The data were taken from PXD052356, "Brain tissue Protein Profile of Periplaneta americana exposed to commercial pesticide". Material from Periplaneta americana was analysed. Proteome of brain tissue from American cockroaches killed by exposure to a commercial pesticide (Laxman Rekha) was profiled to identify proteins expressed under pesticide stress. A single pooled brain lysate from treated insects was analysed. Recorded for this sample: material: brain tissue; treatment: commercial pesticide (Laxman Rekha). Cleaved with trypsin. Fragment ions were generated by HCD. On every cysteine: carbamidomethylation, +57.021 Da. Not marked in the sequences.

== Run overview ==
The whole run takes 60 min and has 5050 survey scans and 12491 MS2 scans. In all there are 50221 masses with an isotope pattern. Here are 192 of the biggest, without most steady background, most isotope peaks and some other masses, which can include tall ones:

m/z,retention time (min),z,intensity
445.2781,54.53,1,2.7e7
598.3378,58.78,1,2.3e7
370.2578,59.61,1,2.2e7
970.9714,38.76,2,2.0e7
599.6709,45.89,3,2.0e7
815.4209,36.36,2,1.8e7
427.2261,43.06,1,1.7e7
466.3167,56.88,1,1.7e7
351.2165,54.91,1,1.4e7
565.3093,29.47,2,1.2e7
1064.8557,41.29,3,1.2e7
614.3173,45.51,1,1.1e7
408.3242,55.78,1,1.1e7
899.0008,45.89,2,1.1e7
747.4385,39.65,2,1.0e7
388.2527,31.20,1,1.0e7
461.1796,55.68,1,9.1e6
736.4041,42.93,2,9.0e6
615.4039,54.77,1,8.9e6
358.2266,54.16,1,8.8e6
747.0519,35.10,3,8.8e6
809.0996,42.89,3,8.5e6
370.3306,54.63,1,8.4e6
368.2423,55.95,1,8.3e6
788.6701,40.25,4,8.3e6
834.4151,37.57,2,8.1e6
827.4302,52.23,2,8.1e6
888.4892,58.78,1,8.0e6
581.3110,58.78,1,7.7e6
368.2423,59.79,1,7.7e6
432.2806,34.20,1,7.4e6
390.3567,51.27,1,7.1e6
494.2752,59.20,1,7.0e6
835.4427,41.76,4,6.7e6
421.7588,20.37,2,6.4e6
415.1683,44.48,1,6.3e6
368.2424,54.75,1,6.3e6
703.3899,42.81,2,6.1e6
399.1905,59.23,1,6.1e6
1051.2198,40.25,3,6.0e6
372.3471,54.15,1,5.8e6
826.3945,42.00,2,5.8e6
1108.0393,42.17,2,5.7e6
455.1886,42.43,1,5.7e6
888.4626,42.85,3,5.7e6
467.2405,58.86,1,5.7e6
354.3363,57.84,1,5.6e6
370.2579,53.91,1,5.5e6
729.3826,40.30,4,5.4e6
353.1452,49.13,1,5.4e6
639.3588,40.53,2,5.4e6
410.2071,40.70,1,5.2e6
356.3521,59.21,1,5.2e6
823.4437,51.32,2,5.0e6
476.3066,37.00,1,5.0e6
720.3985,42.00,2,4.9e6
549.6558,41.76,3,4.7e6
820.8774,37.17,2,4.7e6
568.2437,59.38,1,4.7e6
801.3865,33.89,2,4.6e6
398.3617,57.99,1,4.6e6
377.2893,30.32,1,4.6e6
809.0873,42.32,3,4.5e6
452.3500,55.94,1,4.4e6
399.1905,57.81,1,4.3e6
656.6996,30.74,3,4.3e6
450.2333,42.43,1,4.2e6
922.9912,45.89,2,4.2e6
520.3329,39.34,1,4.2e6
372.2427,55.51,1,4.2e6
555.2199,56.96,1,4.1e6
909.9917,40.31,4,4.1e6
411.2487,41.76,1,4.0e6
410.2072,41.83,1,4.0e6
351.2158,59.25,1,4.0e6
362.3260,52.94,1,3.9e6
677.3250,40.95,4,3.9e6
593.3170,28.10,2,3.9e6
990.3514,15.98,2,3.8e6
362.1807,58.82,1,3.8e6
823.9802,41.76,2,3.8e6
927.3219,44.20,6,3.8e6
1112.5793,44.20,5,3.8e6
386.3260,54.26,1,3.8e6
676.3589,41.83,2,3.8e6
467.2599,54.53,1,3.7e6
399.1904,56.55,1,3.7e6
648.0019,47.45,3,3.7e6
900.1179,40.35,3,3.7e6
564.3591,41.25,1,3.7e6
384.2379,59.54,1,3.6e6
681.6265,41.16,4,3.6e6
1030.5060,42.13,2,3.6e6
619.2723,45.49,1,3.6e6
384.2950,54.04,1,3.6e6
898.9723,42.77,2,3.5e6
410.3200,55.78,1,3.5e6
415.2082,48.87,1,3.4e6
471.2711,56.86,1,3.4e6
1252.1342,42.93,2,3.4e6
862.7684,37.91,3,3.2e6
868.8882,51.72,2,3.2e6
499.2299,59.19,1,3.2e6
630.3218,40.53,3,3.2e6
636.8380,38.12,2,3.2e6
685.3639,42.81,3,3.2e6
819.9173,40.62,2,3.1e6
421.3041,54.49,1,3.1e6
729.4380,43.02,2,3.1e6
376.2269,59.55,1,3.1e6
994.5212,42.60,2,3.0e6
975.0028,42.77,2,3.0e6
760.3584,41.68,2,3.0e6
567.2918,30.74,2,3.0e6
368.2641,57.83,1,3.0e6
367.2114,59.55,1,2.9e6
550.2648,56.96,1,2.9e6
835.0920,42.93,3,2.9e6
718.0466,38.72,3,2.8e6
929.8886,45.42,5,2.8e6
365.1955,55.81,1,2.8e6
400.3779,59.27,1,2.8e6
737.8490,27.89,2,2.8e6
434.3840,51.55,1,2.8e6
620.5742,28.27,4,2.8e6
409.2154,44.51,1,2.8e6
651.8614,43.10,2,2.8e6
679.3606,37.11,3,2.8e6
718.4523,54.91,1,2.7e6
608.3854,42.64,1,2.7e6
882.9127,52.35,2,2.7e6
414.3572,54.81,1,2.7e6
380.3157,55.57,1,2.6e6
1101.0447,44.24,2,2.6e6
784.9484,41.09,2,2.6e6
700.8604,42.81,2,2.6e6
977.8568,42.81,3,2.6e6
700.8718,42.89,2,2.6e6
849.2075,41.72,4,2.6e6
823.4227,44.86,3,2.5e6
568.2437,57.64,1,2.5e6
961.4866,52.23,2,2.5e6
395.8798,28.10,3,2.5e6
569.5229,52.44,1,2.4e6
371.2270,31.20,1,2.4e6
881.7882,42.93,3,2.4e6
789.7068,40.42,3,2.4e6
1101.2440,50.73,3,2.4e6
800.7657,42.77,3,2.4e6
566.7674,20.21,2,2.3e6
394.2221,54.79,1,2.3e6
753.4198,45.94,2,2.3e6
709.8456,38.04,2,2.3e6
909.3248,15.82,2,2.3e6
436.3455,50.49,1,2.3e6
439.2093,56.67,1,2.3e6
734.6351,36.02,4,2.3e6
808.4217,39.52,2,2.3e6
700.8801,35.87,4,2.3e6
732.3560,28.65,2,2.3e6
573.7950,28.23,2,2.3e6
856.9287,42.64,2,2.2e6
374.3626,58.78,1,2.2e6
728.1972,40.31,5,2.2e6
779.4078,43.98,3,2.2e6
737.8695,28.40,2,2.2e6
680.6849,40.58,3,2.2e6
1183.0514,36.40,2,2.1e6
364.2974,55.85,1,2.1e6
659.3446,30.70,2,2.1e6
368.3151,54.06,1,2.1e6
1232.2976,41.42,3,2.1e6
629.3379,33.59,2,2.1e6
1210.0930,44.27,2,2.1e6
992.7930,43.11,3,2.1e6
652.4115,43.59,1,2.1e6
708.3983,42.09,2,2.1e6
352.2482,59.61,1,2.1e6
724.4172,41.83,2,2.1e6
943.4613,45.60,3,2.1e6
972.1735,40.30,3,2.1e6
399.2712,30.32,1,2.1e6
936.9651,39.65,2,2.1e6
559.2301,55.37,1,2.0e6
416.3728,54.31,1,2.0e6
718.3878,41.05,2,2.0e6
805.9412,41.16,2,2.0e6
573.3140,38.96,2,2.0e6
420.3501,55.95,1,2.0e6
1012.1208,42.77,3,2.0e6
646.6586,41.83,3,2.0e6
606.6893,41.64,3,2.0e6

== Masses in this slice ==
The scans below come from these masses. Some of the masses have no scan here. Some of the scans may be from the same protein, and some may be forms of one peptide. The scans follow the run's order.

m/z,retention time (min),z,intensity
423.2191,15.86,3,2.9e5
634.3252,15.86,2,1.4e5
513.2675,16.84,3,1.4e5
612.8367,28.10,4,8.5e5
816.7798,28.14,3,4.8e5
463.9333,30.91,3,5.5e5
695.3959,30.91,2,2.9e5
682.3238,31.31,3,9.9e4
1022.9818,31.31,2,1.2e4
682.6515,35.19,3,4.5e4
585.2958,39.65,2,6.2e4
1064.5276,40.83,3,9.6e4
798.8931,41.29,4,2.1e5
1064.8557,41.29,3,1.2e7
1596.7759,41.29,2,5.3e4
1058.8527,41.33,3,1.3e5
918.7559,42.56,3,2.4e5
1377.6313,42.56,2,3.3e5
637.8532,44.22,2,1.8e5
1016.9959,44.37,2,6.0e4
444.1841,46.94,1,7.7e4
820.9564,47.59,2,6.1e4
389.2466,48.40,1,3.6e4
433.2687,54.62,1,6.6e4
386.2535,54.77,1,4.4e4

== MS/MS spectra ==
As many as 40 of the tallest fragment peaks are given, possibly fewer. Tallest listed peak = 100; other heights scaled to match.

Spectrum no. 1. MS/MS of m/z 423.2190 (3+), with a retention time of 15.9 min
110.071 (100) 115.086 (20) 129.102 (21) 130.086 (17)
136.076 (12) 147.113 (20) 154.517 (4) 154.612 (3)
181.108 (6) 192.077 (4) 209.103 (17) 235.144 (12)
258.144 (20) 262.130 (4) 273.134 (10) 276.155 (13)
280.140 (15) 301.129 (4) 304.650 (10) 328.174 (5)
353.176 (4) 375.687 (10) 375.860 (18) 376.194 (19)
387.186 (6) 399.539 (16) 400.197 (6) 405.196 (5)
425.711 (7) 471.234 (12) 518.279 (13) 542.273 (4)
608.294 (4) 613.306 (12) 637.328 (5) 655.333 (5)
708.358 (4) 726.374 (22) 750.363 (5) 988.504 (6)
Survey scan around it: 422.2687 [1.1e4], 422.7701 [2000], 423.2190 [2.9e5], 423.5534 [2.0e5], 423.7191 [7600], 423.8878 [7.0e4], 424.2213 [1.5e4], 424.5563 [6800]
Fragment ions:
y(1): 147.113
y(2): 276.155
y(3): 405.196
y(4): 518.279
y(5): 655.333
y(5)^2+: 328.174
y(6): 726.374
y(8): 988.504
y(9)^3+: 375.860
y(10)^3+: 399.539
b(3): 280.140
b(5): 542.273
b(6): 613.306
b(7): 750.363
b(7)^2+: 375.687
y(1)-18: 129.102
y(1)-17: 130.086
y(2)-18: 258.144
y(3)-18: 387.186
y(5)-18: 637.328
y(6)-18: 708.358
b(3)-18: 262.130
a(2): 115.086
internal-AH-28: 181.108
internal-AH: 209.103
internal-HY-28: 273.134
internal-HY: 301.129
internal-HYV: 400.197
internal-AHYV: 471.234
imm H: 110.071
imm Y: 136.076
y(9)^3+ 13C: 376.194
Possible identities:
- AAHYVAHIEEK (very high)
Protein: Uncharacterized protein (ANN_02446, A0ABQ8TZJ5)

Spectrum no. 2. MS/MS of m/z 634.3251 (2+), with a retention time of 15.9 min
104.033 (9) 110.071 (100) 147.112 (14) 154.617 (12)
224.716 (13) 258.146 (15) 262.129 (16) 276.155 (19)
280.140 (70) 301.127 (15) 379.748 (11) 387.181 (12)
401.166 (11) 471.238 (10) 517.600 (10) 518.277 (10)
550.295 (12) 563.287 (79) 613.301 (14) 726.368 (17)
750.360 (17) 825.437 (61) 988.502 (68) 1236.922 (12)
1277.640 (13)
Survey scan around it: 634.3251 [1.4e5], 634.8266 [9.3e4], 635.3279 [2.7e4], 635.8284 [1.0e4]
The same neutral mass as scan 1, in a different charge state and at about the same time. Recurring here: scan 1's b(3), b(6), b(7), y(1), y(2), y(4), y(6) and y(8).
Fragment ions:
y(1): 147.112
y(2): 276.155
y(4): 518.277
y(6): 726.368
y(7): 825.437
y(8): 988.502
y(9)^2+: 563.287
b(3): 280.140
b(6): 613.301
b(7): 750.360
y(2)-18: 258.146
y(3)-18: 387.181
b(3)-18: 262.129
internal-HY: 301.127
imm H: 110.071
Possible identities:
- AAHYVAHIEEK (very high)
Protein: Uncharacterized protein (ANN_02446, A0ABQ8TZJ5)

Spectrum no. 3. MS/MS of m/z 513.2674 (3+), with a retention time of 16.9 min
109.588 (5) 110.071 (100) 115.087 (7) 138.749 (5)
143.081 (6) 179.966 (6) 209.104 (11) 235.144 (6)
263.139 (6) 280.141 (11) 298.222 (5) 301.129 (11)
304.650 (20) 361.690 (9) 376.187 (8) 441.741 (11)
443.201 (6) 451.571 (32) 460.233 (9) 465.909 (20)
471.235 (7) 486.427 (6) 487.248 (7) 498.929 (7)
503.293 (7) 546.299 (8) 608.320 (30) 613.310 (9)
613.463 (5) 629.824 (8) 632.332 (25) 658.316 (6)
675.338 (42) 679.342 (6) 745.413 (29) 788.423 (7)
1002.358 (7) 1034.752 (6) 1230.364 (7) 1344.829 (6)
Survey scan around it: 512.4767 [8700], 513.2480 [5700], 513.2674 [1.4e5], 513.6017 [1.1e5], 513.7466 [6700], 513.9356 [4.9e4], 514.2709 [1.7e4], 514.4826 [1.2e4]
Relative to scan 2, this peptide measures about 270.14 Da heavier. Recurring here: that scan's b(3) and b(6). Shifted by that mass: scan 2's y(2) to 546.299 (y(4) here), y(4) to 788.423 (y(6) here).
Fragment ions:
y(4): 546.299
y(5): 675.338
y(6): 788.423
y(10)^2+: 629.824
y(11)^3+: 465.909
b(2): 143.081
b(3): 280.141
b(4): 443.201
b(6): 613.310
y(5)-17: 658.316
a(2): 115.087
internal-AHYV: 471.235
imm H: 110.071
Possible identities:
- AAHYVAHIEEK(+43.01)AR (moderate)
Protein: Uncharacterized protein (ANN_02446, A0ABQ8TZJ5), if the peptide is right

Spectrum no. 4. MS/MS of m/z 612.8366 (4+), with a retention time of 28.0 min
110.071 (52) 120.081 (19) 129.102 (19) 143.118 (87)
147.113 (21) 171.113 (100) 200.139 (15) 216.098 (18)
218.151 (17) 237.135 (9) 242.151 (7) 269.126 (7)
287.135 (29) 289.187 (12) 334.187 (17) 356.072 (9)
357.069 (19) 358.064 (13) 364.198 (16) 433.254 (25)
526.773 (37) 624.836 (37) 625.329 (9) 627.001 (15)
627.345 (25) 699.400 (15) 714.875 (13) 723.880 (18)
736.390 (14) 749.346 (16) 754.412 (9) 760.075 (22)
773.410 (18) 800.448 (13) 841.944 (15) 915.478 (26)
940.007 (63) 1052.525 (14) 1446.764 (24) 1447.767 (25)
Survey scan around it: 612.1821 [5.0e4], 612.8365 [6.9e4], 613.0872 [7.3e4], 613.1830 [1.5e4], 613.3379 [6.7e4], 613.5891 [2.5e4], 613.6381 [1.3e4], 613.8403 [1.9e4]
Fragment ions:
y(1): 147.113
y(2): 218.151
y(3): 289.187
y(7): 699.400
y(8): 800.448
y(9): 915.478
y(10): 1052.525
y(10)^2+: 526.773
y(12)^2+: 624.836
y(14): 1446.764
y(14)^2+: 723.880
y(15)^2+: 773.410
y(16)^2+: 841.944
y(18)^2+: 940.007
y(18)^3+: 627.001
y(21)^3+: 736.390
y(22)^3+: 760.075
b(2): 171.113
b(3): 242.151
y(1)-18: 129.102
y(2)-18: 200.139
y(14)-18^2+: 714.875
a(2): 143.118
internal-TN: 216.098
internal-VH: 237.135
internal-ATN-18: 269.126
internal-ATN: 287.135
internal-PVH: 334.187
internal-PVHV: 433.254
imm H: 110.071
y(14) 13C: 1447.767
Possible identities:
- VAATNLPVHVPTPVHDTPDVVAAK (very high)
Protein: Uncharacterized protein (ANN_02446, A0ABQ8TZJ5)

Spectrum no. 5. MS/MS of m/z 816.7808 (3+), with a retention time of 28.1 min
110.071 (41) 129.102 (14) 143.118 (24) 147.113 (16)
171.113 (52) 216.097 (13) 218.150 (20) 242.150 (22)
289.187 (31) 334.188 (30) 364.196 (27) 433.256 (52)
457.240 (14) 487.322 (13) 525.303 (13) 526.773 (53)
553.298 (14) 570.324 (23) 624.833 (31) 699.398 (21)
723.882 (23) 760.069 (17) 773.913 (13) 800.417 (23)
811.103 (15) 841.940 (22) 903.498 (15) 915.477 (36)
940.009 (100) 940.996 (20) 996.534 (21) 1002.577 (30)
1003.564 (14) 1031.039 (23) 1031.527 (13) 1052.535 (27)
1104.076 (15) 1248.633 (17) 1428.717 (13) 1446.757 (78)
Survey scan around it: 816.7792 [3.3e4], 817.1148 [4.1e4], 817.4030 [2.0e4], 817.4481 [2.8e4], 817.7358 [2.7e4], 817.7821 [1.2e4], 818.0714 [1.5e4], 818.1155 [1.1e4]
The same neutral mass as scan 4, at another charge and at about the same time. The peaks in common include scan 4's y(9), y(10), y(10)^2+, y(12)^2+, y(14), y(14)^2+, y(16)^2+ and y(18)^2+.
Fragment ions:
y(1): 147.113
y(2): 218.150
y(3): 289.187
y(5): 487.322
y(7): 699.398
y(9): 915.477
y(10): 1052.535
y(10)^2+: 526.773
y(12)^2+: 624.833
y(14): 1446.757
y(14)^2+: 723.882
y(16)^2+: 841.940
y(18)^2+: 940.009
b(2): 171.113
b(3): 242.150
b(5): 457.240
b(6): 570.324
b(9): 903.498
b(10): 1002.577
b(20)^2+: 1031.039
y(1)-18: 129.102
b(6)-17: 553.298
a(2): 143.118
prec-17^3+: 811.103
internal-TN: 216.097
internal-PVH: 334.188
internal-PVHV: 433.256
imm H: 110.071
Possible identities:
- VAATNLPVHVPTPVHDTPDVVAAK (very high)
Protein: Uncharacterized protein (ANN_02446, A0ABQ8TZJ5)

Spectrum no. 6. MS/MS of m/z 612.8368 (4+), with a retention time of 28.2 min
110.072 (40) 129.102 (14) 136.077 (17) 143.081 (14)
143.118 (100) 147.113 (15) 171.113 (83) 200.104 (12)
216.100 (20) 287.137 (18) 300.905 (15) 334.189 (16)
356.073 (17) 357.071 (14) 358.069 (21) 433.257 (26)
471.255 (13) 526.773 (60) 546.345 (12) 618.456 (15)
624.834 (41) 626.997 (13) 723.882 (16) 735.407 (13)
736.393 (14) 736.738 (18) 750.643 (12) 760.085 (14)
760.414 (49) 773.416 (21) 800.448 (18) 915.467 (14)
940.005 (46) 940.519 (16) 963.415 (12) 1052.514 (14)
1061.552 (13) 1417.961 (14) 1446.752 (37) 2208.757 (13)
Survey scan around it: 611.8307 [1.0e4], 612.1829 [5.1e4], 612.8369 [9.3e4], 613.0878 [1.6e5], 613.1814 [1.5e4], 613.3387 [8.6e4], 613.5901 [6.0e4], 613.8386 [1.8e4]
The same precursor as scan 4 and at about the same time. The peaks in common include that scan's y(12)^2+, y(14), y(14)^2+, y(15)^2+, y(18)^2+, y(18)^3+, y(21)^3+ and y(22)^3+.
Fragment ions:
y(1): 147.113
y(8): 800.448
y(9): 915.467
y(10)^2+: 526.773
y(12)^2+: 624.834
y(14): 1446.752
y(14)^2+: 723.882
y(15)^2+: 773.416
y(18)^2+: 940.005
y(18)^3+: 626.997
y(21)^3+: 736.393
y(22)^3+: 760.085
b(2): 171.113
y(1)-18: 129.102
a(2): 143.118
internal-AA: 143.081
internal-TN: 216.100
internal-ATN: 287.137
internal-PVH: 334.189
internal-PVHV: 433.257
imm H: 110.072
Possible identities:
- VAATNLPVHVPTPVHDTPDVVAAK (high)
Protein: Uncharacterized protein (ANN_02446, A0ABQ8TZJ5)

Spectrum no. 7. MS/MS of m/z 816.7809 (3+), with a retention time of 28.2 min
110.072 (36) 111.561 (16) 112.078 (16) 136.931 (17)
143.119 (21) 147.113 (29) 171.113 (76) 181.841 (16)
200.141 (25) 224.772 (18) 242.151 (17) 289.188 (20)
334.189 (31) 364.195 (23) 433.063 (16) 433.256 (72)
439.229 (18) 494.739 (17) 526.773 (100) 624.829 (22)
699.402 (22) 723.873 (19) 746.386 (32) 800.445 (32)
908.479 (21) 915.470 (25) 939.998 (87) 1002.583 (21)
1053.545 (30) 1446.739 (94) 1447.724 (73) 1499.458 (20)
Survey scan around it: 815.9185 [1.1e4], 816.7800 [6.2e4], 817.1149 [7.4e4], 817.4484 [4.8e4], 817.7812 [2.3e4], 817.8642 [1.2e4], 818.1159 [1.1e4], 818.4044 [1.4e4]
Same precursor as scan 5 and at about the same time. Shared peaks include that scan's y(3), y(7), y(9), y(10)^2+, y(12)^2+, y(14), y(14)^2+ and y(18)^2+.
Fragment ions:
y(1): 147.113
y(3): 289.188
y(7): 699.402
y(8): 800.445
y(9): 915.470
y(10)^2+: 526.773
y(12)^2+: 624.829
y(14): 1446.739
y(14)^2+: 723.873
y(18)^2+: 939.998
b(2): 171.113
b(3): 242.151
b(10): 1002.583
y(2)-18: 200.141
b(5)-18: 439.229
a(2): 143.119
internal-PVH: 334.189
internal-PVHV: 433.256
imm H: 110.072
Possible identities:
- VAATNLPVHVPTPVHDTPDVVAAK (high)
Protein: Uncharacterized protein (ANN_02446, A0ABQ8TZJ5)

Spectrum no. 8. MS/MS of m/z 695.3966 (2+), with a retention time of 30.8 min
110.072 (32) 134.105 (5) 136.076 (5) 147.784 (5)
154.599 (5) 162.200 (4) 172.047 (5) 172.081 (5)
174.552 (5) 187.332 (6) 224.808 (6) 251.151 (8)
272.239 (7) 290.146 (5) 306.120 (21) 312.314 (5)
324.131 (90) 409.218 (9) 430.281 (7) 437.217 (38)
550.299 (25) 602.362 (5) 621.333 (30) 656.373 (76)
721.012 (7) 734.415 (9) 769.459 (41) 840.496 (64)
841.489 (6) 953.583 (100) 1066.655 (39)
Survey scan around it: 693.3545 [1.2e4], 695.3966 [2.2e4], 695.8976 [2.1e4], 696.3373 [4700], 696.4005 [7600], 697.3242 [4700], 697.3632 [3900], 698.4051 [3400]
Fragment ions:
y(4): 430.281
y(6): 656.373
y(7): 769.459
y(8): 840.496
y(9): 953.583
y(10): 1066.655
y(11)^2+: 602.362
b(3): 324.131
b(4): 437.217
b(5): 550.299
b(6): 621.333
b(7): 734.415
b(3)-18: 306.120
a(4): 409.218
internal-HL: 251.151
imm H: 110.072
Possible identities:
- GEHLLAIPEAIAR (very high)
Protein: Uncharacterized protein (ANN_00970, A0ABQ8TUQ5)

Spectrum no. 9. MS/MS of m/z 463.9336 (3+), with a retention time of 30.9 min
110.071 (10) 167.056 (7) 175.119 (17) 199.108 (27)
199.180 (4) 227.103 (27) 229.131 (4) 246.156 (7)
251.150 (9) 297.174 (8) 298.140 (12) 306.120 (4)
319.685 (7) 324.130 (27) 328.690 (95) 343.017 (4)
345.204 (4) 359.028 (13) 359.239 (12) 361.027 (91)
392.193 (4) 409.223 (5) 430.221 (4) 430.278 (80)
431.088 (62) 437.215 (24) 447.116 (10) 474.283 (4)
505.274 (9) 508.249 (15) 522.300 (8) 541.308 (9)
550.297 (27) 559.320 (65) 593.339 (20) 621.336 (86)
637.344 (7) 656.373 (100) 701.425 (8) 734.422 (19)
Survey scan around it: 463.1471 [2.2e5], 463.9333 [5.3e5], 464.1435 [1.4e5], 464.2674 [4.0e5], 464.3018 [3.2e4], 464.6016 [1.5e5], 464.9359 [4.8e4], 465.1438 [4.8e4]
Same neutral mass as scan 8, at another charge and at about the same time. Shared peaks include that scan's b(3), b(4), b(5), b(6), b(7), y(4) and y(6).
Fragment ions:
y(1): 175.119
y(2): 246.156
y(3): 359.239
y(4): 430.278
y(5): 559.320
y(6): 656.373
y(6)^2+: 328.690
b(3): 324.130
b(4): 437.215
b(5): 550.297
b(6): 621.336
b(7): 734.422
y(2)-17: 229.131
y(5)-18: 541.308
y(6)-18^2+: 319.685
b(3)-18: 306.120
a(4): 409.223
a(5): 522.300
a(6): 593.339
internal-PE-28: 199.108
internal-PE: 227.103
internal-HL: 251.150
internal-PEA: 298.140
imm H: 110.071
Possible identities:
- GEHLLAIPEAIAR (very high)
Protein: Uncharacterized protein (ANN_00970, A0ABQ8TUQ5)

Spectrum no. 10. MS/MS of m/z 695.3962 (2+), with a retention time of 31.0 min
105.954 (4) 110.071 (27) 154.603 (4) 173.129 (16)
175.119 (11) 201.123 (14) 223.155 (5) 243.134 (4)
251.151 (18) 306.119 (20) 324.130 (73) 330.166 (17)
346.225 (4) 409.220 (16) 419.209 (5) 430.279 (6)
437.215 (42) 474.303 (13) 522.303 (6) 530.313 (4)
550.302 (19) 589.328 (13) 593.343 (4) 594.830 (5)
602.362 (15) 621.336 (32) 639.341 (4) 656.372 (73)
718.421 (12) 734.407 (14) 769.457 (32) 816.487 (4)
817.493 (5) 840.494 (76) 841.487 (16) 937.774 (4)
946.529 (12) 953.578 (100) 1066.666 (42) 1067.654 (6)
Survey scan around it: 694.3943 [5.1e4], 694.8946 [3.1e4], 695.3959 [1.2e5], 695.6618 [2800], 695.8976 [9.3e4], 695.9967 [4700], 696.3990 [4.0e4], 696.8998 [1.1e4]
The same precursor as scan 8 and at about the same time. Shared peaks include scan 8's b(6), y(4), y(6), y(7), y(8), y(9), y(10) and y(11)^2+.
Fragment ions:
y(1): 175.119
y(4): 430.279
y(6): 656.372
y(7): 769.457
y(8): 840.494
y(9): 953.578
y(10): 1066.666
y(11)^2+: 602.362
b(3): 324.130
b(4): 437.215
b(5): 550.302
b(6): 621.336
y(6)-17: 639.341
b(3)-18: 306.119
b(4)-18: 419.209
a(4): 409.220
a(5): 522.303
a(6): 593.343
internal-HL-28: 223.155
internal-HL: 251.151
imm H: 110.071
Possible identities:
- GEHLLAIPEAIAR (very high)
Protein: Uncharacterized protein (ANN_00970, A0ABQ8TUQ5)

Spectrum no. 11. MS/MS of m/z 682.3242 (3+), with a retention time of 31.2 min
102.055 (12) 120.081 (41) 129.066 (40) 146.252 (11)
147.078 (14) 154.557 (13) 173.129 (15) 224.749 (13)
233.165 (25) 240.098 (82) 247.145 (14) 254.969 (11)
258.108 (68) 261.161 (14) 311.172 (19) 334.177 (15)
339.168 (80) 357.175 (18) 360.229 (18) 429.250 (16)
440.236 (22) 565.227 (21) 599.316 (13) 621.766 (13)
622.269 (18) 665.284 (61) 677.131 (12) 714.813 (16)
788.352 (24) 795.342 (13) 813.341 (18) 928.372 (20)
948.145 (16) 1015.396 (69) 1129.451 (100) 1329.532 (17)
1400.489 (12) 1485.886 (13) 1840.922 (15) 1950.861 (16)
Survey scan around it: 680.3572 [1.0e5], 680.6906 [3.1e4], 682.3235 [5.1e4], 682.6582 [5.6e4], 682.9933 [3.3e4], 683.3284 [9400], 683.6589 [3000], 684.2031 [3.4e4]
Fragment ions:
y(3): 440.236
y(6): 813.341
y(7): 928.372
y(8): 1015.396
y(9): 1129.451
y(9)^2+: 565.227
y(10)^2+: 621.766
y(11)^2+: 665.284
y(12)^2+: 714.813
y(13)^2+: 788.352
b(2): 258.108
b(3): 357.175
y(6)-18: 795.342
b(2)-18: 240.098
b(3)-18: 339.168
b(5)-18: 599.316
a(1): 102.055
internal-LF-28: 233.165
internal-FV: 247.145
internal-LF: 261.161
internal-FVS: 334.177
internal-VLF: 360.229
imm F: 120.081
y(10)^2+ 13C: 622.269
Possible identities:
- EQVLFVSINSDEEDHQR (very high)
Protein: Protein disulfide-isomerase (ANN_23936, A0ABQ8S287)

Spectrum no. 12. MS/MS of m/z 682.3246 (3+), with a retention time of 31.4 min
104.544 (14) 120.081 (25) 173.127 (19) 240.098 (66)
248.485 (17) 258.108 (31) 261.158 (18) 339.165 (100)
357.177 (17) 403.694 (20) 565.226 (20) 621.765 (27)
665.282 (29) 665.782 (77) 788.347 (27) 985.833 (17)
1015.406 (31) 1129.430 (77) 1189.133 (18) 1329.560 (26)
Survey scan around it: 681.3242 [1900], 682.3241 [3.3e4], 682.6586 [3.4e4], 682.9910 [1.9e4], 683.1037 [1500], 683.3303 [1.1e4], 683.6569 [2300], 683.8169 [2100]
Same precursor as scan 11 and at about the same time. The peaks in common include that scan's b(2), b(3), y(8), y(9), y(9)^2+, y(10)^2+, y(11)^2+ and y(13)^2+.
Fragment ions:
y(8): 1015.406
y(9): 1129.430
y(9)^2+: 565.226
y(10)^2+: 621.765
y(11): 1329.560
y(11)^2+: 665.282
y(13)^2+: 788.347
b(2): 258.108
b(3): 357.177
b(2)-18: 240.098
b(3)-18: 339.165
internal-LF: 261.158
imm F: 120.081
Possible identities:
- EQVLFVSINSDEEDHQR (high)
Protein: Protein disulfide-isomerase (ANN_23936, A0ABQ8S287)

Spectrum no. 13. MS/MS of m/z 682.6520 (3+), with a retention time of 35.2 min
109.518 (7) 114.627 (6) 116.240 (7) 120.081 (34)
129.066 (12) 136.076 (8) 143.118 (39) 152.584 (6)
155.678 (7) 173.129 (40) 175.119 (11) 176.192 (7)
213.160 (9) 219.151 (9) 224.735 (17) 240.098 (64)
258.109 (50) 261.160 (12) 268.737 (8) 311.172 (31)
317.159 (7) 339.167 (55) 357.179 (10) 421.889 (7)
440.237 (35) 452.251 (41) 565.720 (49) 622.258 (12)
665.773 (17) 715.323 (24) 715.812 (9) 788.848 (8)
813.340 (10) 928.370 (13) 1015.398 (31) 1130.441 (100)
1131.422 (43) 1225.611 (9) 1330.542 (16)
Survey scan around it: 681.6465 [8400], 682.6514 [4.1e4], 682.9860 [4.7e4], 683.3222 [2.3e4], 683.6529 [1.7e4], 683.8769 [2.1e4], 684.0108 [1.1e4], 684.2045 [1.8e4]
Against scan 12, this peptide measures about 0.98 Da heavier. The peaks in common include that scan's b(2), b(3) and y(8). Shifted by that mass, divided by the ion's charge: that scan's y(9)^2+ to 565.720, y(10)^2+ to 622.258, y(11) to 1330.542, y(11)^2+ to 665.773, y(13)^2+ to 788.848.
Fragment ions:
y(1): 175.119
y(3): 440.237
y(6): 813.340
y(7): 928.370
y(8): 1015.398
y(9): 1130.441
y(9)^2+: 565.720
y(10)^2+: 622.258
y(11): 1330.542
y(11)^2+: 665.773
y(12)^2+: 715.323
y(13)^2+: 788.848
b(2): 258.109
b(3): 357.179
b(2)-18: 240.098
b(3)-18: 339.167
b(4)-18: 452.251
internal-VL: 213.160
internal-LF: 261.160
imm F: 120.081
Possible identities:
- EQVLFVSIN(+0.98)SDEEDHQR (very high)
Protein: Protein disulfide-isomerase (ANN_23936, A0ABQ8S287)

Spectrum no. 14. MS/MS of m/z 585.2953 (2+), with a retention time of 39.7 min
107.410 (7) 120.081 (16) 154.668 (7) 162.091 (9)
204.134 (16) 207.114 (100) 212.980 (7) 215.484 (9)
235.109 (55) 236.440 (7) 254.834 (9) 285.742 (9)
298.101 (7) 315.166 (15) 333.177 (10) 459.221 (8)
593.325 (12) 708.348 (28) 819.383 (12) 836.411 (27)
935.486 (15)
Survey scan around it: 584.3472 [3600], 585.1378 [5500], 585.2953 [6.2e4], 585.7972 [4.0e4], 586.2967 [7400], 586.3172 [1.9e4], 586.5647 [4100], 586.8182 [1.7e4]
Fragment ions:
y(2): 204.134
y(3): 333.177
y(5): 593.325
y(6): 708.348
y(7): 836.411
y(8): 935.486
b(2): 235.109
y(3)-18: 315.166
y(7)-17: 819.383
a(2): 207.114
imm F: 120.081
Possible identities:
- SFVQDFIEGK (very high)
Protein: Protein disulfide-isomerase (ANN_23936, A0ABQ8S287)

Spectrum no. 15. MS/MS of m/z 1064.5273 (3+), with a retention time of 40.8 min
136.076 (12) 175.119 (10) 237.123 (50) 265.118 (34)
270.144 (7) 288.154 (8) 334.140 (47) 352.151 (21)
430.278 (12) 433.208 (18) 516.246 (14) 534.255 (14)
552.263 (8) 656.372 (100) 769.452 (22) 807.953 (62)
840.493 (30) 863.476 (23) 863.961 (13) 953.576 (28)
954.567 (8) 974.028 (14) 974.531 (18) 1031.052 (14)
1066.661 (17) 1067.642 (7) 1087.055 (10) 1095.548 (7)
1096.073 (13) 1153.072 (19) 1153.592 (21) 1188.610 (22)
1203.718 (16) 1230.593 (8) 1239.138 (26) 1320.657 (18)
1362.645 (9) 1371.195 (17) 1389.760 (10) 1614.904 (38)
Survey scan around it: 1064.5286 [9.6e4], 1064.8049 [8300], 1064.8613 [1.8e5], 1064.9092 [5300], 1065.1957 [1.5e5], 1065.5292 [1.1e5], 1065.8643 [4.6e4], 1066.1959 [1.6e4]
Against scan 9, the neutral mass is about 1801.78 Da heavier. Recurring here: that scan's y(1), y(4) and y(6).
Fragment ions:
y(1): 175.119
y(4): 430.278
y(6): 656.372
y(7): 769.452
y(8): 840.493
y(9): 953.576
y(10): 1066.661
y(11): 1203.718
y(15): 1614.904
y(15)^2+: 807.953
y(18)^2+: 974.028
y(19)^2+: 1031.052
y(21)^2+: 1153.072
y(22)^2+: 1188.610
y(23)^2+: 1239.138
y(24)^2+: 1320.657
y(25)^2+: 1371.195
b(2): 265.118
b(3): 352.151
b(5): 552.263
y(16)-17^2+: 863.476
y(20)-17^2+: 1087.055
y(23)-17^2+: 1230.593
y(25)-17^2+: 1362.645
b(3)-18: 334.140
b(4)-18: 433.208
b(5)-18: 534.255
a(2): 237.123
internal-SVT-18: 270.144
internal-SVT: 288.154
imm Y: 136.076
y(18)^2+ 13C: 974.531
Possible identities:
- TYSVTYTADENGFQPQGEHLLAIPEAIAR (very high)
Protein: Uncharacterized protein (ANN_00970, A0ABQ8TUQ5)

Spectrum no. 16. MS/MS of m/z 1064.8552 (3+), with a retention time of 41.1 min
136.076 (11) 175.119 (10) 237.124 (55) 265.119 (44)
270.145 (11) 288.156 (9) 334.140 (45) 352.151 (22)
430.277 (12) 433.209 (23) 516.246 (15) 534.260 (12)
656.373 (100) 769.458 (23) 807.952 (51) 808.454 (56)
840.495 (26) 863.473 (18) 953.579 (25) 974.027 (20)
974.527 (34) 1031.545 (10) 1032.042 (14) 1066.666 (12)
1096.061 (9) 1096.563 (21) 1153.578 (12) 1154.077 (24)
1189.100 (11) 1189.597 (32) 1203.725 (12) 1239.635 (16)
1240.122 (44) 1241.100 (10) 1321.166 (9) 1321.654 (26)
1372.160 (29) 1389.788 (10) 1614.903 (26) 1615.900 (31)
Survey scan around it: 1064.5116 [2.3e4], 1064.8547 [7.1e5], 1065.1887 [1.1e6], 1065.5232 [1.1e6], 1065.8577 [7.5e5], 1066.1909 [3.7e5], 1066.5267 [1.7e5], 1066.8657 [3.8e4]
Against scan 15, this peptide measures about 0.98 Da heavier. The peaks in common include scan 15's y(7), y(8), y(9), y(10), y(11), y(15), y(15)^2+ and y(18)^2+. Moved by the same mass, divided by the ion's charge: that scan's y(19)^2+ to 1031.545, y(21)^2+ to 1153.578, y(22)^2+ to 1189.100.
Fragment ions:
y(1): 175.119
y(4): 430.277
y(6): 656.373
y(7): 769.458
y(8): 840.495
y(9): 953.579
y(10): 1066.666
y(11): 1203.725
y(13): 1389.788
y(15): 1614.903
y(15)^2+: 807.952
y(18)^2+: 974.027
y(19)^2+: 1031.545
y(20)^2+: 1096.061
y(21)^2+: 1153.578
y(22)^2+: 1189.100
b(2): 265.119
b(3): 352.151
y(16)-17^2+: 863.473
b(3)-18: 334.140
b(4)-18: 433.209
b(5)-18: 534.260
a(2): 237.124
internal-SVT-18: 270.145
internal-SVT: 288.156
imm Y: 136.076
y(15)^2+ 13C: 808.454
y(18)^2+ 13C: 974.527
y(19)^2+ 13C: 1032.042
y(20)^2+ 13C: 1096.563
y(21)^2+ 13C: 1154.077
y(15) 13C: 1615.900
Possible identities:
- TYSVTYTADEN(+0.98)GFQPQGEHLLAIPEAIAR (very high)
Protein: Uncharacterized protein (ANN_00970, A0ABQ8TUQ5)

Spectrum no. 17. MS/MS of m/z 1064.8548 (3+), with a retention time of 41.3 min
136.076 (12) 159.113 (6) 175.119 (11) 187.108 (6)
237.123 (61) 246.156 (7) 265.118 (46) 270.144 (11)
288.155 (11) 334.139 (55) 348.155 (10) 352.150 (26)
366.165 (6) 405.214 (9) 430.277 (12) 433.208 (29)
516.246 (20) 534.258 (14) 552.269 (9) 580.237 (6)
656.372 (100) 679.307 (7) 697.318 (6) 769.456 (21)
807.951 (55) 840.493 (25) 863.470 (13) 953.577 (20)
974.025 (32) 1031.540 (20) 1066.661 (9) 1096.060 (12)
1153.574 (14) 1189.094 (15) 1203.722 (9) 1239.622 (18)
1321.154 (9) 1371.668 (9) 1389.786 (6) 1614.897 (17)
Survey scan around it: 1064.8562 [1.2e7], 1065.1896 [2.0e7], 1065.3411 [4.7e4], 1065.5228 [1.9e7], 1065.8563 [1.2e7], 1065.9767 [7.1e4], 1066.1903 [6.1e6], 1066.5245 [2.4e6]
The same precursor as scan 16 and at about the same time. Shared peaks include scan 16's y(13), y(15), y(15)^2+, y(18)^2+, y(19)^2+, y(20)^2+, y(21)^2+ and y(22)^2+.
Fragment ions:
y(1): 175.119
y(2): 246.156
y(4): 430.277
y(6): 656.372
y(7): 769.456
y(8): 840.493
y(9): 953.577
y(10): 1066.661
y(11): 1203.722
y(13): 1389.786
y(15): 1614.897
y(15)^2+: 807.951
y(18)^2+: 974.025
y(19)^2+: 1031.540
y(20)^2+: 1096.060
y(21)^2+: 1153.574
y(22)^2+: 1189.094
y(23)^2+: 1239.622
y(24)^2+: 1321.154
y(25)^2+: 1371.668
b(2): 265.118
b(3): 352.150
b(5): 552.269
y(16)-17^2+: 863.470
b(3)-18: 334.139
b(4)-18: 433.208
b(5)-18: 534.258
b(6)-18: 697.318
a(2): 237.123
internal-SV-28: 159.113
internal-SV: 187.108
internal-SVT-18: 270.144
internal-SVT: 288.155
internal-TYT-18: 348.155
internal-TYT: 366.165
imm Y: 136.076
Possible identities:
- TYSVTYTADEN(+0.98)GFQPQGEHLLAIPEAIAR (very high)
Protein: Uncharacterized protein (ANN_00970, A0ABQ8TUQ5)

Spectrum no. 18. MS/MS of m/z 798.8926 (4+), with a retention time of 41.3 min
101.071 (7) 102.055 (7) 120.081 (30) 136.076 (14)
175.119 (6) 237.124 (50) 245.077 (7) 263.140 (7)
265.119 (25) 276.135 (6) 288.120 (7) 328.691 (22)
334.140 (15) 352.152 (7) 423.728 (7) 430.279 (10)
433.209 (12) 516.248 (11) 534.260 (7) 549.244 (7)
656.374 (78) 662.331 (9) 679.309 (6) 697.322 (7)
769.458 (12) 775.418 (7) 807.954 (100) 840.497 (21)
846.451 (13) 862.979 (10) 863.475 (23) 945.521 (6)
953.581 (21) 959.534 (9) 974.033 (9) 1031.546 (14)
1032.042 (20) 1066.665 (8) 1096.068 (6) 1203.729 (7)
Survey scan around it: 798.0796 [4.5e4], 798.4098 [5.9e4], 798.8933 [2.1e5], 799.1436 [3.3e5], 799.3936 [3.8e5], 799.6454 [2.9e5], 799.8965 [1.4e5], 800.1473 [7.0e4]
Same neutral mass as scan 17, at another charge and at about the same time. The peaks in common include that scan's y(8), y(9), y(10), y(11), y(15)^2+, y(18)^2+, y(19)^2+ and y(20)^2+.
Fragment ions:
y(1): 175.119
y(4): 430.279
y(6): 656.374
y(6)^2+: 328.691
y(7): 769.458
y(8): 840.497
y(9): 953.581
y(10): 1066.665
y(11): 1203.729
y(15)^2+: 807.954
y(17)^2+: 945.521
y(18)^2+: 974.033
y(19)^2+: 1031.546
y(20)^2+: 1096.068
b(2): 265.119
b(3): 352.152
y(16)-18^2+: 862.979
y(16)-17^2+: 863.475
b(3)-18: 334.140
b(4)-18: 433.209
b(5)-18: 534.260
b(6)-18: 697.322
a(2): 237.124
internal-DE: 245.077
internal-FQ: 276.135
internal-TAD: 288.120
internal-PQGEH: 549.244
internal-PQGEHL: 662.331
imm Q: 101.071
imm E: 102.055
imm F: 120.081
imm Y: 136.076
y(19)^2+ 13C: 1032.042
Possible identities:
- TYSVTYTADEN(+0.98)GFQPQGEHLLAIPEAIAR (high)
Protein: Uncharacterized protein (ANN_00970, A0ABQ8TUQ5)

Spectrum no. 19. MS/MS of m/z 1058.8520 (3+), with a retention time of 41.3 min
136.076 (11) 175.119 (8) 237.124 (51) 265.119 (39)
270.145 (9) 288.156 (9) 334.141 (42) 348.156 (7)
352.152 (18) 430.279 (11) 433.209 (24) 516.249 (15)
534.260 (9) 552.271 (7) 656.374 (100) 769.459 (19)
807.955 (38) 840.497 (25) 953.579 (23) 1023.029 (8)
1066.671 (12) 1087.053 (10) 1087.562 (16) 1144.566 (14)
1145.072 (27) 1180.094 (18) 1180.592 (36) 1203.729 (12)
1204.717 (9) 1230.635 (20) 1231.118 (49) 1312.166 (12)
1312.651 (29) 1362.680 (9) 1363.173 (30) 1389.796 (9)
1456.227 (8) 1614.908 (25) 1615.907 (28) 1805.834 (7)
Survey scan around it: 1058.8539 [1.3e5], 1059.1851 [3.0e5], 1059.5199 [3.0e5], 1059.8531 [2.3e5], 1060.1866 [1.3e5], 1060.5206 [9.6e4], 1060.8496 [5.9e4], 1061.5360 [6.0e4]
Relative to scan 15, this peptide measures about 17.03 Da lighter. The peaks in common include that scan's y(6), y(7), y(8), y(9), y(10), y(11), y(15) and y(15)^2+. Shifted by that mass, divided by the ion's charge: scan 15's y(21)^2+ to 1144.566, y(22)^2+ to 1180.094, y(23)^2+ to 1230.635, y(24)^2+ to 1312.166, y(25)^2+ to 1362.680.
Fragment ions:
y(1): 175.119
y(4): 430.279
y(6): 656.374
y(7): 769.459
y(8): 840.497
y(9): 953.579
y(10): 1066.671
y(11): 1203.729
y(13): 1389.796
y(15): 1614.908
y(15)^2+: 807.955
y(20)^2+: 1087.053
y(21)^2+: 1144.566
y(22)^2+: 1180.094
y(23)^2+: 1230.635
y(24)^2+: 1312.166
y(25)^2+: 1362.680
b(2): 265.119
b(3): 352.152
b(5): 552.271
b(3)-18: 334.141
b(4)-18: 433.209
b(5)-18: 534.260
a(2): 237.124
internal-SVT-18: 270.145
internal-SVT: 288.156
imm Y: 136.076
y(20)^2+ 13C: 1087.562
y(21)^2+ 13C: 1145.072
y(22)^2+ 13C: 1180.592
y(25)^2+ 13C: 1363.173
y(15) 13C: 1615.907
Possible identities:
- TYSVTYTADENGFQ(-17.03)PQGEHLLAIPEAIAR (low)
- TYSVTYTADEN(-17.03)GFQPQGEHLLAIPEAIAR (very low)
Protein: Uncharacterized protein (ANN_00970, A0ABQ8TUQ5), if the peptide is right

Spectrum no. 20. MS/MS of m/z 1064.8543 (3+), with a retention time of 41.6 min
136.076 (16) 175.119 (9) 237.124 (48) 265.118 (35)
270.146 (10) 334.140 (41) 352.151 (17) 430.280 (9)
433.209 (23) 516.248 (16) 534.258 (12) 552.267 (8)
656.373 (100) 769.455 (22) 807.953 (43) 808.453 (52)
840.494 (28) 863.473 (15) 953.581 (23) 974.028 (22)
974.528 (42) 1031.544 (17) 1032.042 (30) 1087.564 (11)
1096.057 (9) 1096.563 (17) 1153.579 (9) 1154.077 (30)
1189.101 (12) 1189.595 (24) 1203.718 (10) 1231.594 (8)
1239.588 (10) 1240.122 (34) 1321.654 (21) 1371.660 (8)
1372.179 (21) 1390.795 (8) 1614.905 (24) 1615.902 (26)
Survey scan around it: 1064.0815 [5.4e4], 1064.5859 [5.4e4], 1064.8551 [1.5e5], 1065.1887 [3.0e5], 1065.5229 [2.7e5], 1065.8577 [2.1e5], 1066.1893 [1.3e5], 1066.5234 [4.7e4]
The same neutral mass as scan 18, in a different charge state and at about the same time. Recurring here: scan 18's y(7), y(8), y(9), y(11), y(15)^2+, y(18)^2+, y(19)^2+ and y(20)^2+.
Fragment ions:
y(1): 175.119
y(4): 430.280
y(6): 656.373
y(7): 769.455
y(8): 840.494
y(9): 953.581
y(11): 1203.718
y(15): 1614.905
y(15)^2+: 807.953
y(18)^2+: 974.028
y(19)^2+: 1031.544
y(20)^2+: 1096.057
y(21)^2+: 1153.579
y(22)^2+: 1189.101
y(25)^2+: 1371.660
b(2): 265.118
b(3): 352.151
b(5): 552.267
y(16)-17^2+: 863.473
y(20)-17^2+: 1087.564
b(3)-18: 334.140
b(4)-18: 433.209
b(5)-18: 534.258
a(2): 237.124
imm Y: 136.076
y(15)^2+ 13C: 808.453
y(18)^2+ 13C: 974.528
y(19)^2+ 13C: 1032.042
y(20)^2+ 13C: 1096.563
y(22)^2+ 13C: 1189.595
y(15) 13C: 1615.902
Possible identities:
- TYSVTYTADEN(+0.98)GFQPQGEHLLAIPEAIAR (very high)
Protein: Uncharacterized protein (ANN_00970, A0ABQ8TUQ5)

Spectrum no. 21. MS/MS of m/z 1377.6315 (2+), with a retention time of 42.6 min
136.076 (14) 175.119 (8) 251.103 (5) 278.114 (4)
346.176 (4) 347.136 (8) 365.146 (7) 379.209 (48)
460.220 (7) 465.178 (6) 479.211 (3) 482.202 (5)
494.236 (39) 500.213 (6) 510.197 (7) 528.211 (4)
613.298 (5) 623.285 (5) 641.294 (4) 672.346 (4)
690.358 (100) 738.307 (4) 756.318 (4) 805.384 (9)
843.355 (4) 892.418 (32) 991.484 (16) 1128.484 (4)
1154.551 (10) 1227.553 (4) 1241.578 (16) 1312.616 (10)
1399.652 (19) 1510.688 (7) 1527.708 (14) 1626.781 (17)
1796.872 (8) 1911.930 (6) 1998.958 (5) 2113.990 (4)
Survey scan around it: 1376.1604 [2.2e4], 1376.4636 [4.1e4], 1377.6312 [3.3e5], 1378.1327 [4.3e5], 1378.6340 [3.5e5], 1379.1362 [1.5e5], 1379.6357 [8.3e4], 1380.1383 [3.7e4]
Fragment ions:
y(1): 175.119
y(3): 379.209
y(4): 494.236
y(6): 690.358
y(7): 805.384
y(8): 892.418
y(9): 991.484
y(10): 1154.551
y(11): 1241.578
y(12): 1312.616
y(13): 1399.652
y(14): 1527.708
y(15): 1626.781
y(17): 1796.872
y(19): 1998.958
b(3): 278.114
b(4): 365.146
b(5): 528.211
b(6): 641.294
b(7): 756.318
b(8): 843.355
b(11): 1128.484
b(12): 1227.553
y(14)-17: 1510.688
b(4)-18: 347.136
b(5)-18: 510.197
b(6)-18: 623.285
b(7)-18: 738.307
a(5): 500.213
a(6): 613.298
internal-YS: 251.103
internal-SYLD: 479.211
imm Y: 136.076
Possible identities:
- GGYSYLDSN(+0.98)GIVQSASYVSDPVN(+0.98)GFR (very high)
Protein: Uncharacterized protein (ANN_02446, A0ABQ8TZJ5)

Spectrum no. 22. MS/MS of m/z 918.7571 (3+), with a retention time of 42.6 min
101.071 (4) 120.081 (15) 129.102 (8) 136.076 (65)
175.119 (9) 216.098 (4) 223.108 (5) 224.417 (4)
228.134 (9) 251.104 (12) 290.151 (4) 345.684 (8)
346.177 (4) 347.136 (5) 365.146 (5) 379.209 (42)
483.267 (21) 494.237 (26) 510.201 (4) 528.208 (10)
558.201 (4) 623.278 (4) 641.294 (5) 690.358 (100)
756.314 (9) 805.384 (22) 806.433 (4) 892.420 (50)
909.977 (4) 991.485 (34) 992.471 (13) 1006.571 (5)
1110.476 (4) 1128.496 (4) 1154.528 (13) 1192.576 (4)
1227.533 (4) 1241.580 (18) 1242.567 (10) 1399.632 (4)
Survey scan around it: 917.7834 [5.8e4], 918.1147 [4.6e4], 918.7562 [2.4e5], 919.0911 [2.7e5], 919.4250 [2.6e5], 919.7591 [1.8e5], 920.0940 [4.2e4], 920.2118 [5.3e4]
Same neutral mass as scan 21, at another charge and at about the same time. Recurring here: scan 21's y(1), y(3), y(4), y(6), y(7), y(8), y(9) and y(11).
Fragment ions:
y(1): 175.119
y(3): 379.209
y(4): 494.237
y(6): 690.358
y(6)^2+: 345.684
y(7): 805.384
y(8): 892.420
y(9): 991.485
y(11): 1241.580
b(4): 365.146
b(5): 528.208
b(6): 641.294
b(7): 756.314
b(4)-18: 347.136
b(5)-18: 510.201
b(6)-18: 623.278
b(11)-18: 1110.476
internal-QS: 216.098
internal-YS-28: 223.108
internal-VQ: 228.134
internal-YS: 251.104
imm Q: 101.071
imm F: 120.081
imm Y: 136.076
Possible identities:
- GGYSYLDSN(+0.98)GIVQSASYVSDPVN(+0.98)GFR (high)
Protein: Uncharacterized protein (ANN_02446, A0ABQ8TZJ5)

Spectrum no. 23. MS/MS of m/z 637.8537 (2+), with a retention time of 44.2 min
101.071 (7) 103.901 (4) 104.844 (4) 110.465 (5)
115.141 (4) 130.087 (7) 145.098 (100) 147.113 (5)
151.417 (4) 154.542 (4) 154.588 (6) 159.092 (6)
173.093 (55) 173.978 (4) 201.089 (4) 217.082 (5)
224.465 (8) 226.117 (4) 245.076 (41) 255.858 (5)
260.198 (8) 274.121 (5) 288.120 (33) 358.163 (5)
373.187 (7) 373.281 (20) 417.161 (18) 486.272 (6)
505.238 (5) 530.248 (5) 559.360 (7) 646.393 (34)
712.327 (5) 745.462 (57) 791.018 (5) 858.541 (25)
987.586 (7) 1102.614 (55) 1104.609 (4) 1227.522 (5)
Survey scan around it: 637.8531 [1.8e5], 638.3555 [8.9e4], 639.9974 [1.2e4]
Fragment ions:
y(1): 147.113
y(2): 260.198
y(3): 373.281
y(4): 559.360
y(5): 646.393
y(6): 745.462
y(7): 858.541
y(8): 987.586
y(9): 1102.614
b(2): 173.093
b(3): 288.120
b(4): 417.161
b(5): 530.248
y(1)-17: 130.087
a(2): 145.098
internal-DE-28: 217.082
internal-DE: 245.076
internal-SW: 274.121
internal-DEI: 358.163
internal-VSW: 373.187
internal-IVSW: 486.272
imm W: 159.092
Possible identities:
- TADEIVSWLLK (very high)
Protein: Protein disulfide-isomerase (ANN_23936, A0ABQ8S287)

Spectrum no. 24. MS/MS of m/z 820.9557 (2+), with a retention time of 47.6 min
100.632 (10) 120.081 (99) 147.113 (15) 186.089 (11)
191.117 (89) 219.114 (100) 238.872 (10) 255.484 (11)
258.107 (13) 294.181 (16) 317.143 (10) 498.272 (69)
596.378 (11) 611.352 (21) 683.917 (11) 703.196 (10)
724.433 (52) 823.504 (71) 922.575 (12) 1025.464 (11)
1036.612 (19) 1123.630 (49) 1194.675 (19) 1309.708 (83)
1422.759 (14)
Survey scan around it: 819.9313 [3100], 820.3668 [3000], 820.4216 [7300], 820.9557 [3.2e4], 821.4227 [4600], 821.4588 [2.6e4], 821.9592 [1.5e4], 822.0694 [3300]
Fragment ions:
y(1): 147.113
y(2): 294.181
y(4): 498.272
y(5): 611.352
y(6): 724.433
y(7): 823.504
y(8): 922.575
y(9): 1036.612
y(10): 1123.630
y(11): 1194.675
y(12): 1309.708
b(2): 219.114
a(2): 191.117
imm F: 120.081
Possible identities:
- AFIDASNVVILGFFK (very high)
Protein: Protein disulfide-isomerase (ANN_23936, A0ABQ8S287)

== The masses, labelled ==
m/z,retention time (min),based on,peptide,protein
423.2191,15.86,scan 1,AAHYVAHIEEK,Uncharacterized protein (A0ABQ8TZJ5)
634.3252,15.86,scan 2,AAHYVAHIEEK,Uncharacterized protein (A0ABQ8TZJ5)
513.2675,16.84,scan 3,AAHYVAHIEEK(+43.01)AR (uncertain),"Uncharacterized protein (A0ABQ8TZJ5), if the peptide is right"
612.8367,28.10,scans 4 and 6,VAATNLPVHVPTPVHDTPDVVAAK,Uncharacterized protein (A0ABQ8TZJ5)
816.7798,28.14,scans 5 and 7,VAATNLPVHVPTPVHDTPDVVAAK,Uncharacterized protein (A0ABQ8TZJ5)
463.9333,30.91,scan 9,GEHLLAIPEAIAR,Uncharacterized protein (A0ABQ8TUQ5)
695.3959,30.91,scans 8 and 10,GEHLLAIPEAIAR,Uncharacterized protein (A0ABQ8TUQ5)
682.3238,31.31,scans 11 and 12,EQVLFVSINSDEEDHQR,Protein disulfide-isomerase (A0ABQ8S287)
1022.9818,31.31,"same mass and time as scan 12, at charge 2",EQVLFVSINSDEEDHQR,Protein disulfide-isomerase (A0ABQ8S287)
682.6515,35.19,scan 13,EQVLFVSIN(+0.98)SDEEDHQR,Protein disulfide-isomerase (A0ABQ8S287)
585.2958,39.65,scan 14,SFVQDFIEGK,Protein disulfide-isomerase (A0ABQ8S287)
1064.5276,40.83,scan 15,TYSVTYTADENGFQPQGEHLLAIPEAIAR,Uncharacterized protein (A0ABQ8TUQ5)
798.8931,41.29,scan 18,TYSVTYTADEN(+0.98)GFQPQGEHLLAIPEAIAR,Uncharacterized protein (A0ABQ8TUQ5)
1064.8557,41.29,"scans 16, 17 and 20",TYSVTYTADEN(+0.98)GFQPQGEHLLAIPEAIAR,Uncharacterized protein (A0ABQ8TUQ5)
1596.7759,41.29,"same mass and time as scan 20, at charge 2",TYSVTYTADEN(+0.98)GFQPQGEHLLAIPEAIAR,Uncharacterized protein (A0ABQ8TUQ5)
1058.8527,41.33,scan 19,TYSVTYTADENGFQ(-17.03)PQGEHLLAIPEAIAR (uncertain),"Uncharacterized protein (A0ABQ8TUQ5), if the peptide is right"
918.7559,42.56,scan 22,GGYSYLDSN(+0.98)GIVQSASYVSDPVN(+0.98)GFR,Uncharacterized protein (A0ABQ8TZJ5)
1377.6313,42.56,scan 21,GGYSYLDSN(+0.98)GIVQSASYVSDPVN(+0.98)GFR,Uncharacterized protein (A0ABQ8TZJ5)
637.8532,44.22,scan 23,TADEIVSWLLK,Protein disulfide-isomerase (A0ABQ8S287)
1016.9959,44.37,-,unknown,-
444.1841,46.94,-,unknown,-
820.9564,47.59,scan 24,AFIDASNVVILGFFK,Protein disulfide-isomerase (A0ABQ8S287)
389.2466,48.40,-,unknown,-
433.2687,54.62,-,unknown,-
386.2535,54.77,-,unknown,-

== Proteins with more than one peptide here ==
- Scans 1, 2, 4, 5, 6, 7, 21 and 22: 3 peptides of Uncharacterized protein (ANN_02446, A0ABQ8TZJ5). These scans cover residues 107-156 and 295-305 of its 310 residues. Scan 3 may belong here too.
- Scans 8, 9, 10, 15, 16, 17, 18 and 20: 2 peptides of Uncharacterized protein (ANN_00970, A0ABQ8TUQ5). These scans cover residues 85-113 of its 129 residues. Scan 19 may belong here too.
- Scans 11, 12, 13, 14, 23 and 24: 4 peptides of Protein disulfide-isomerase (ANN_23936, A0ABQ8S287). These scans cover residues 178-188, 205-219, 341-357 and 398-407 of its 553 residues.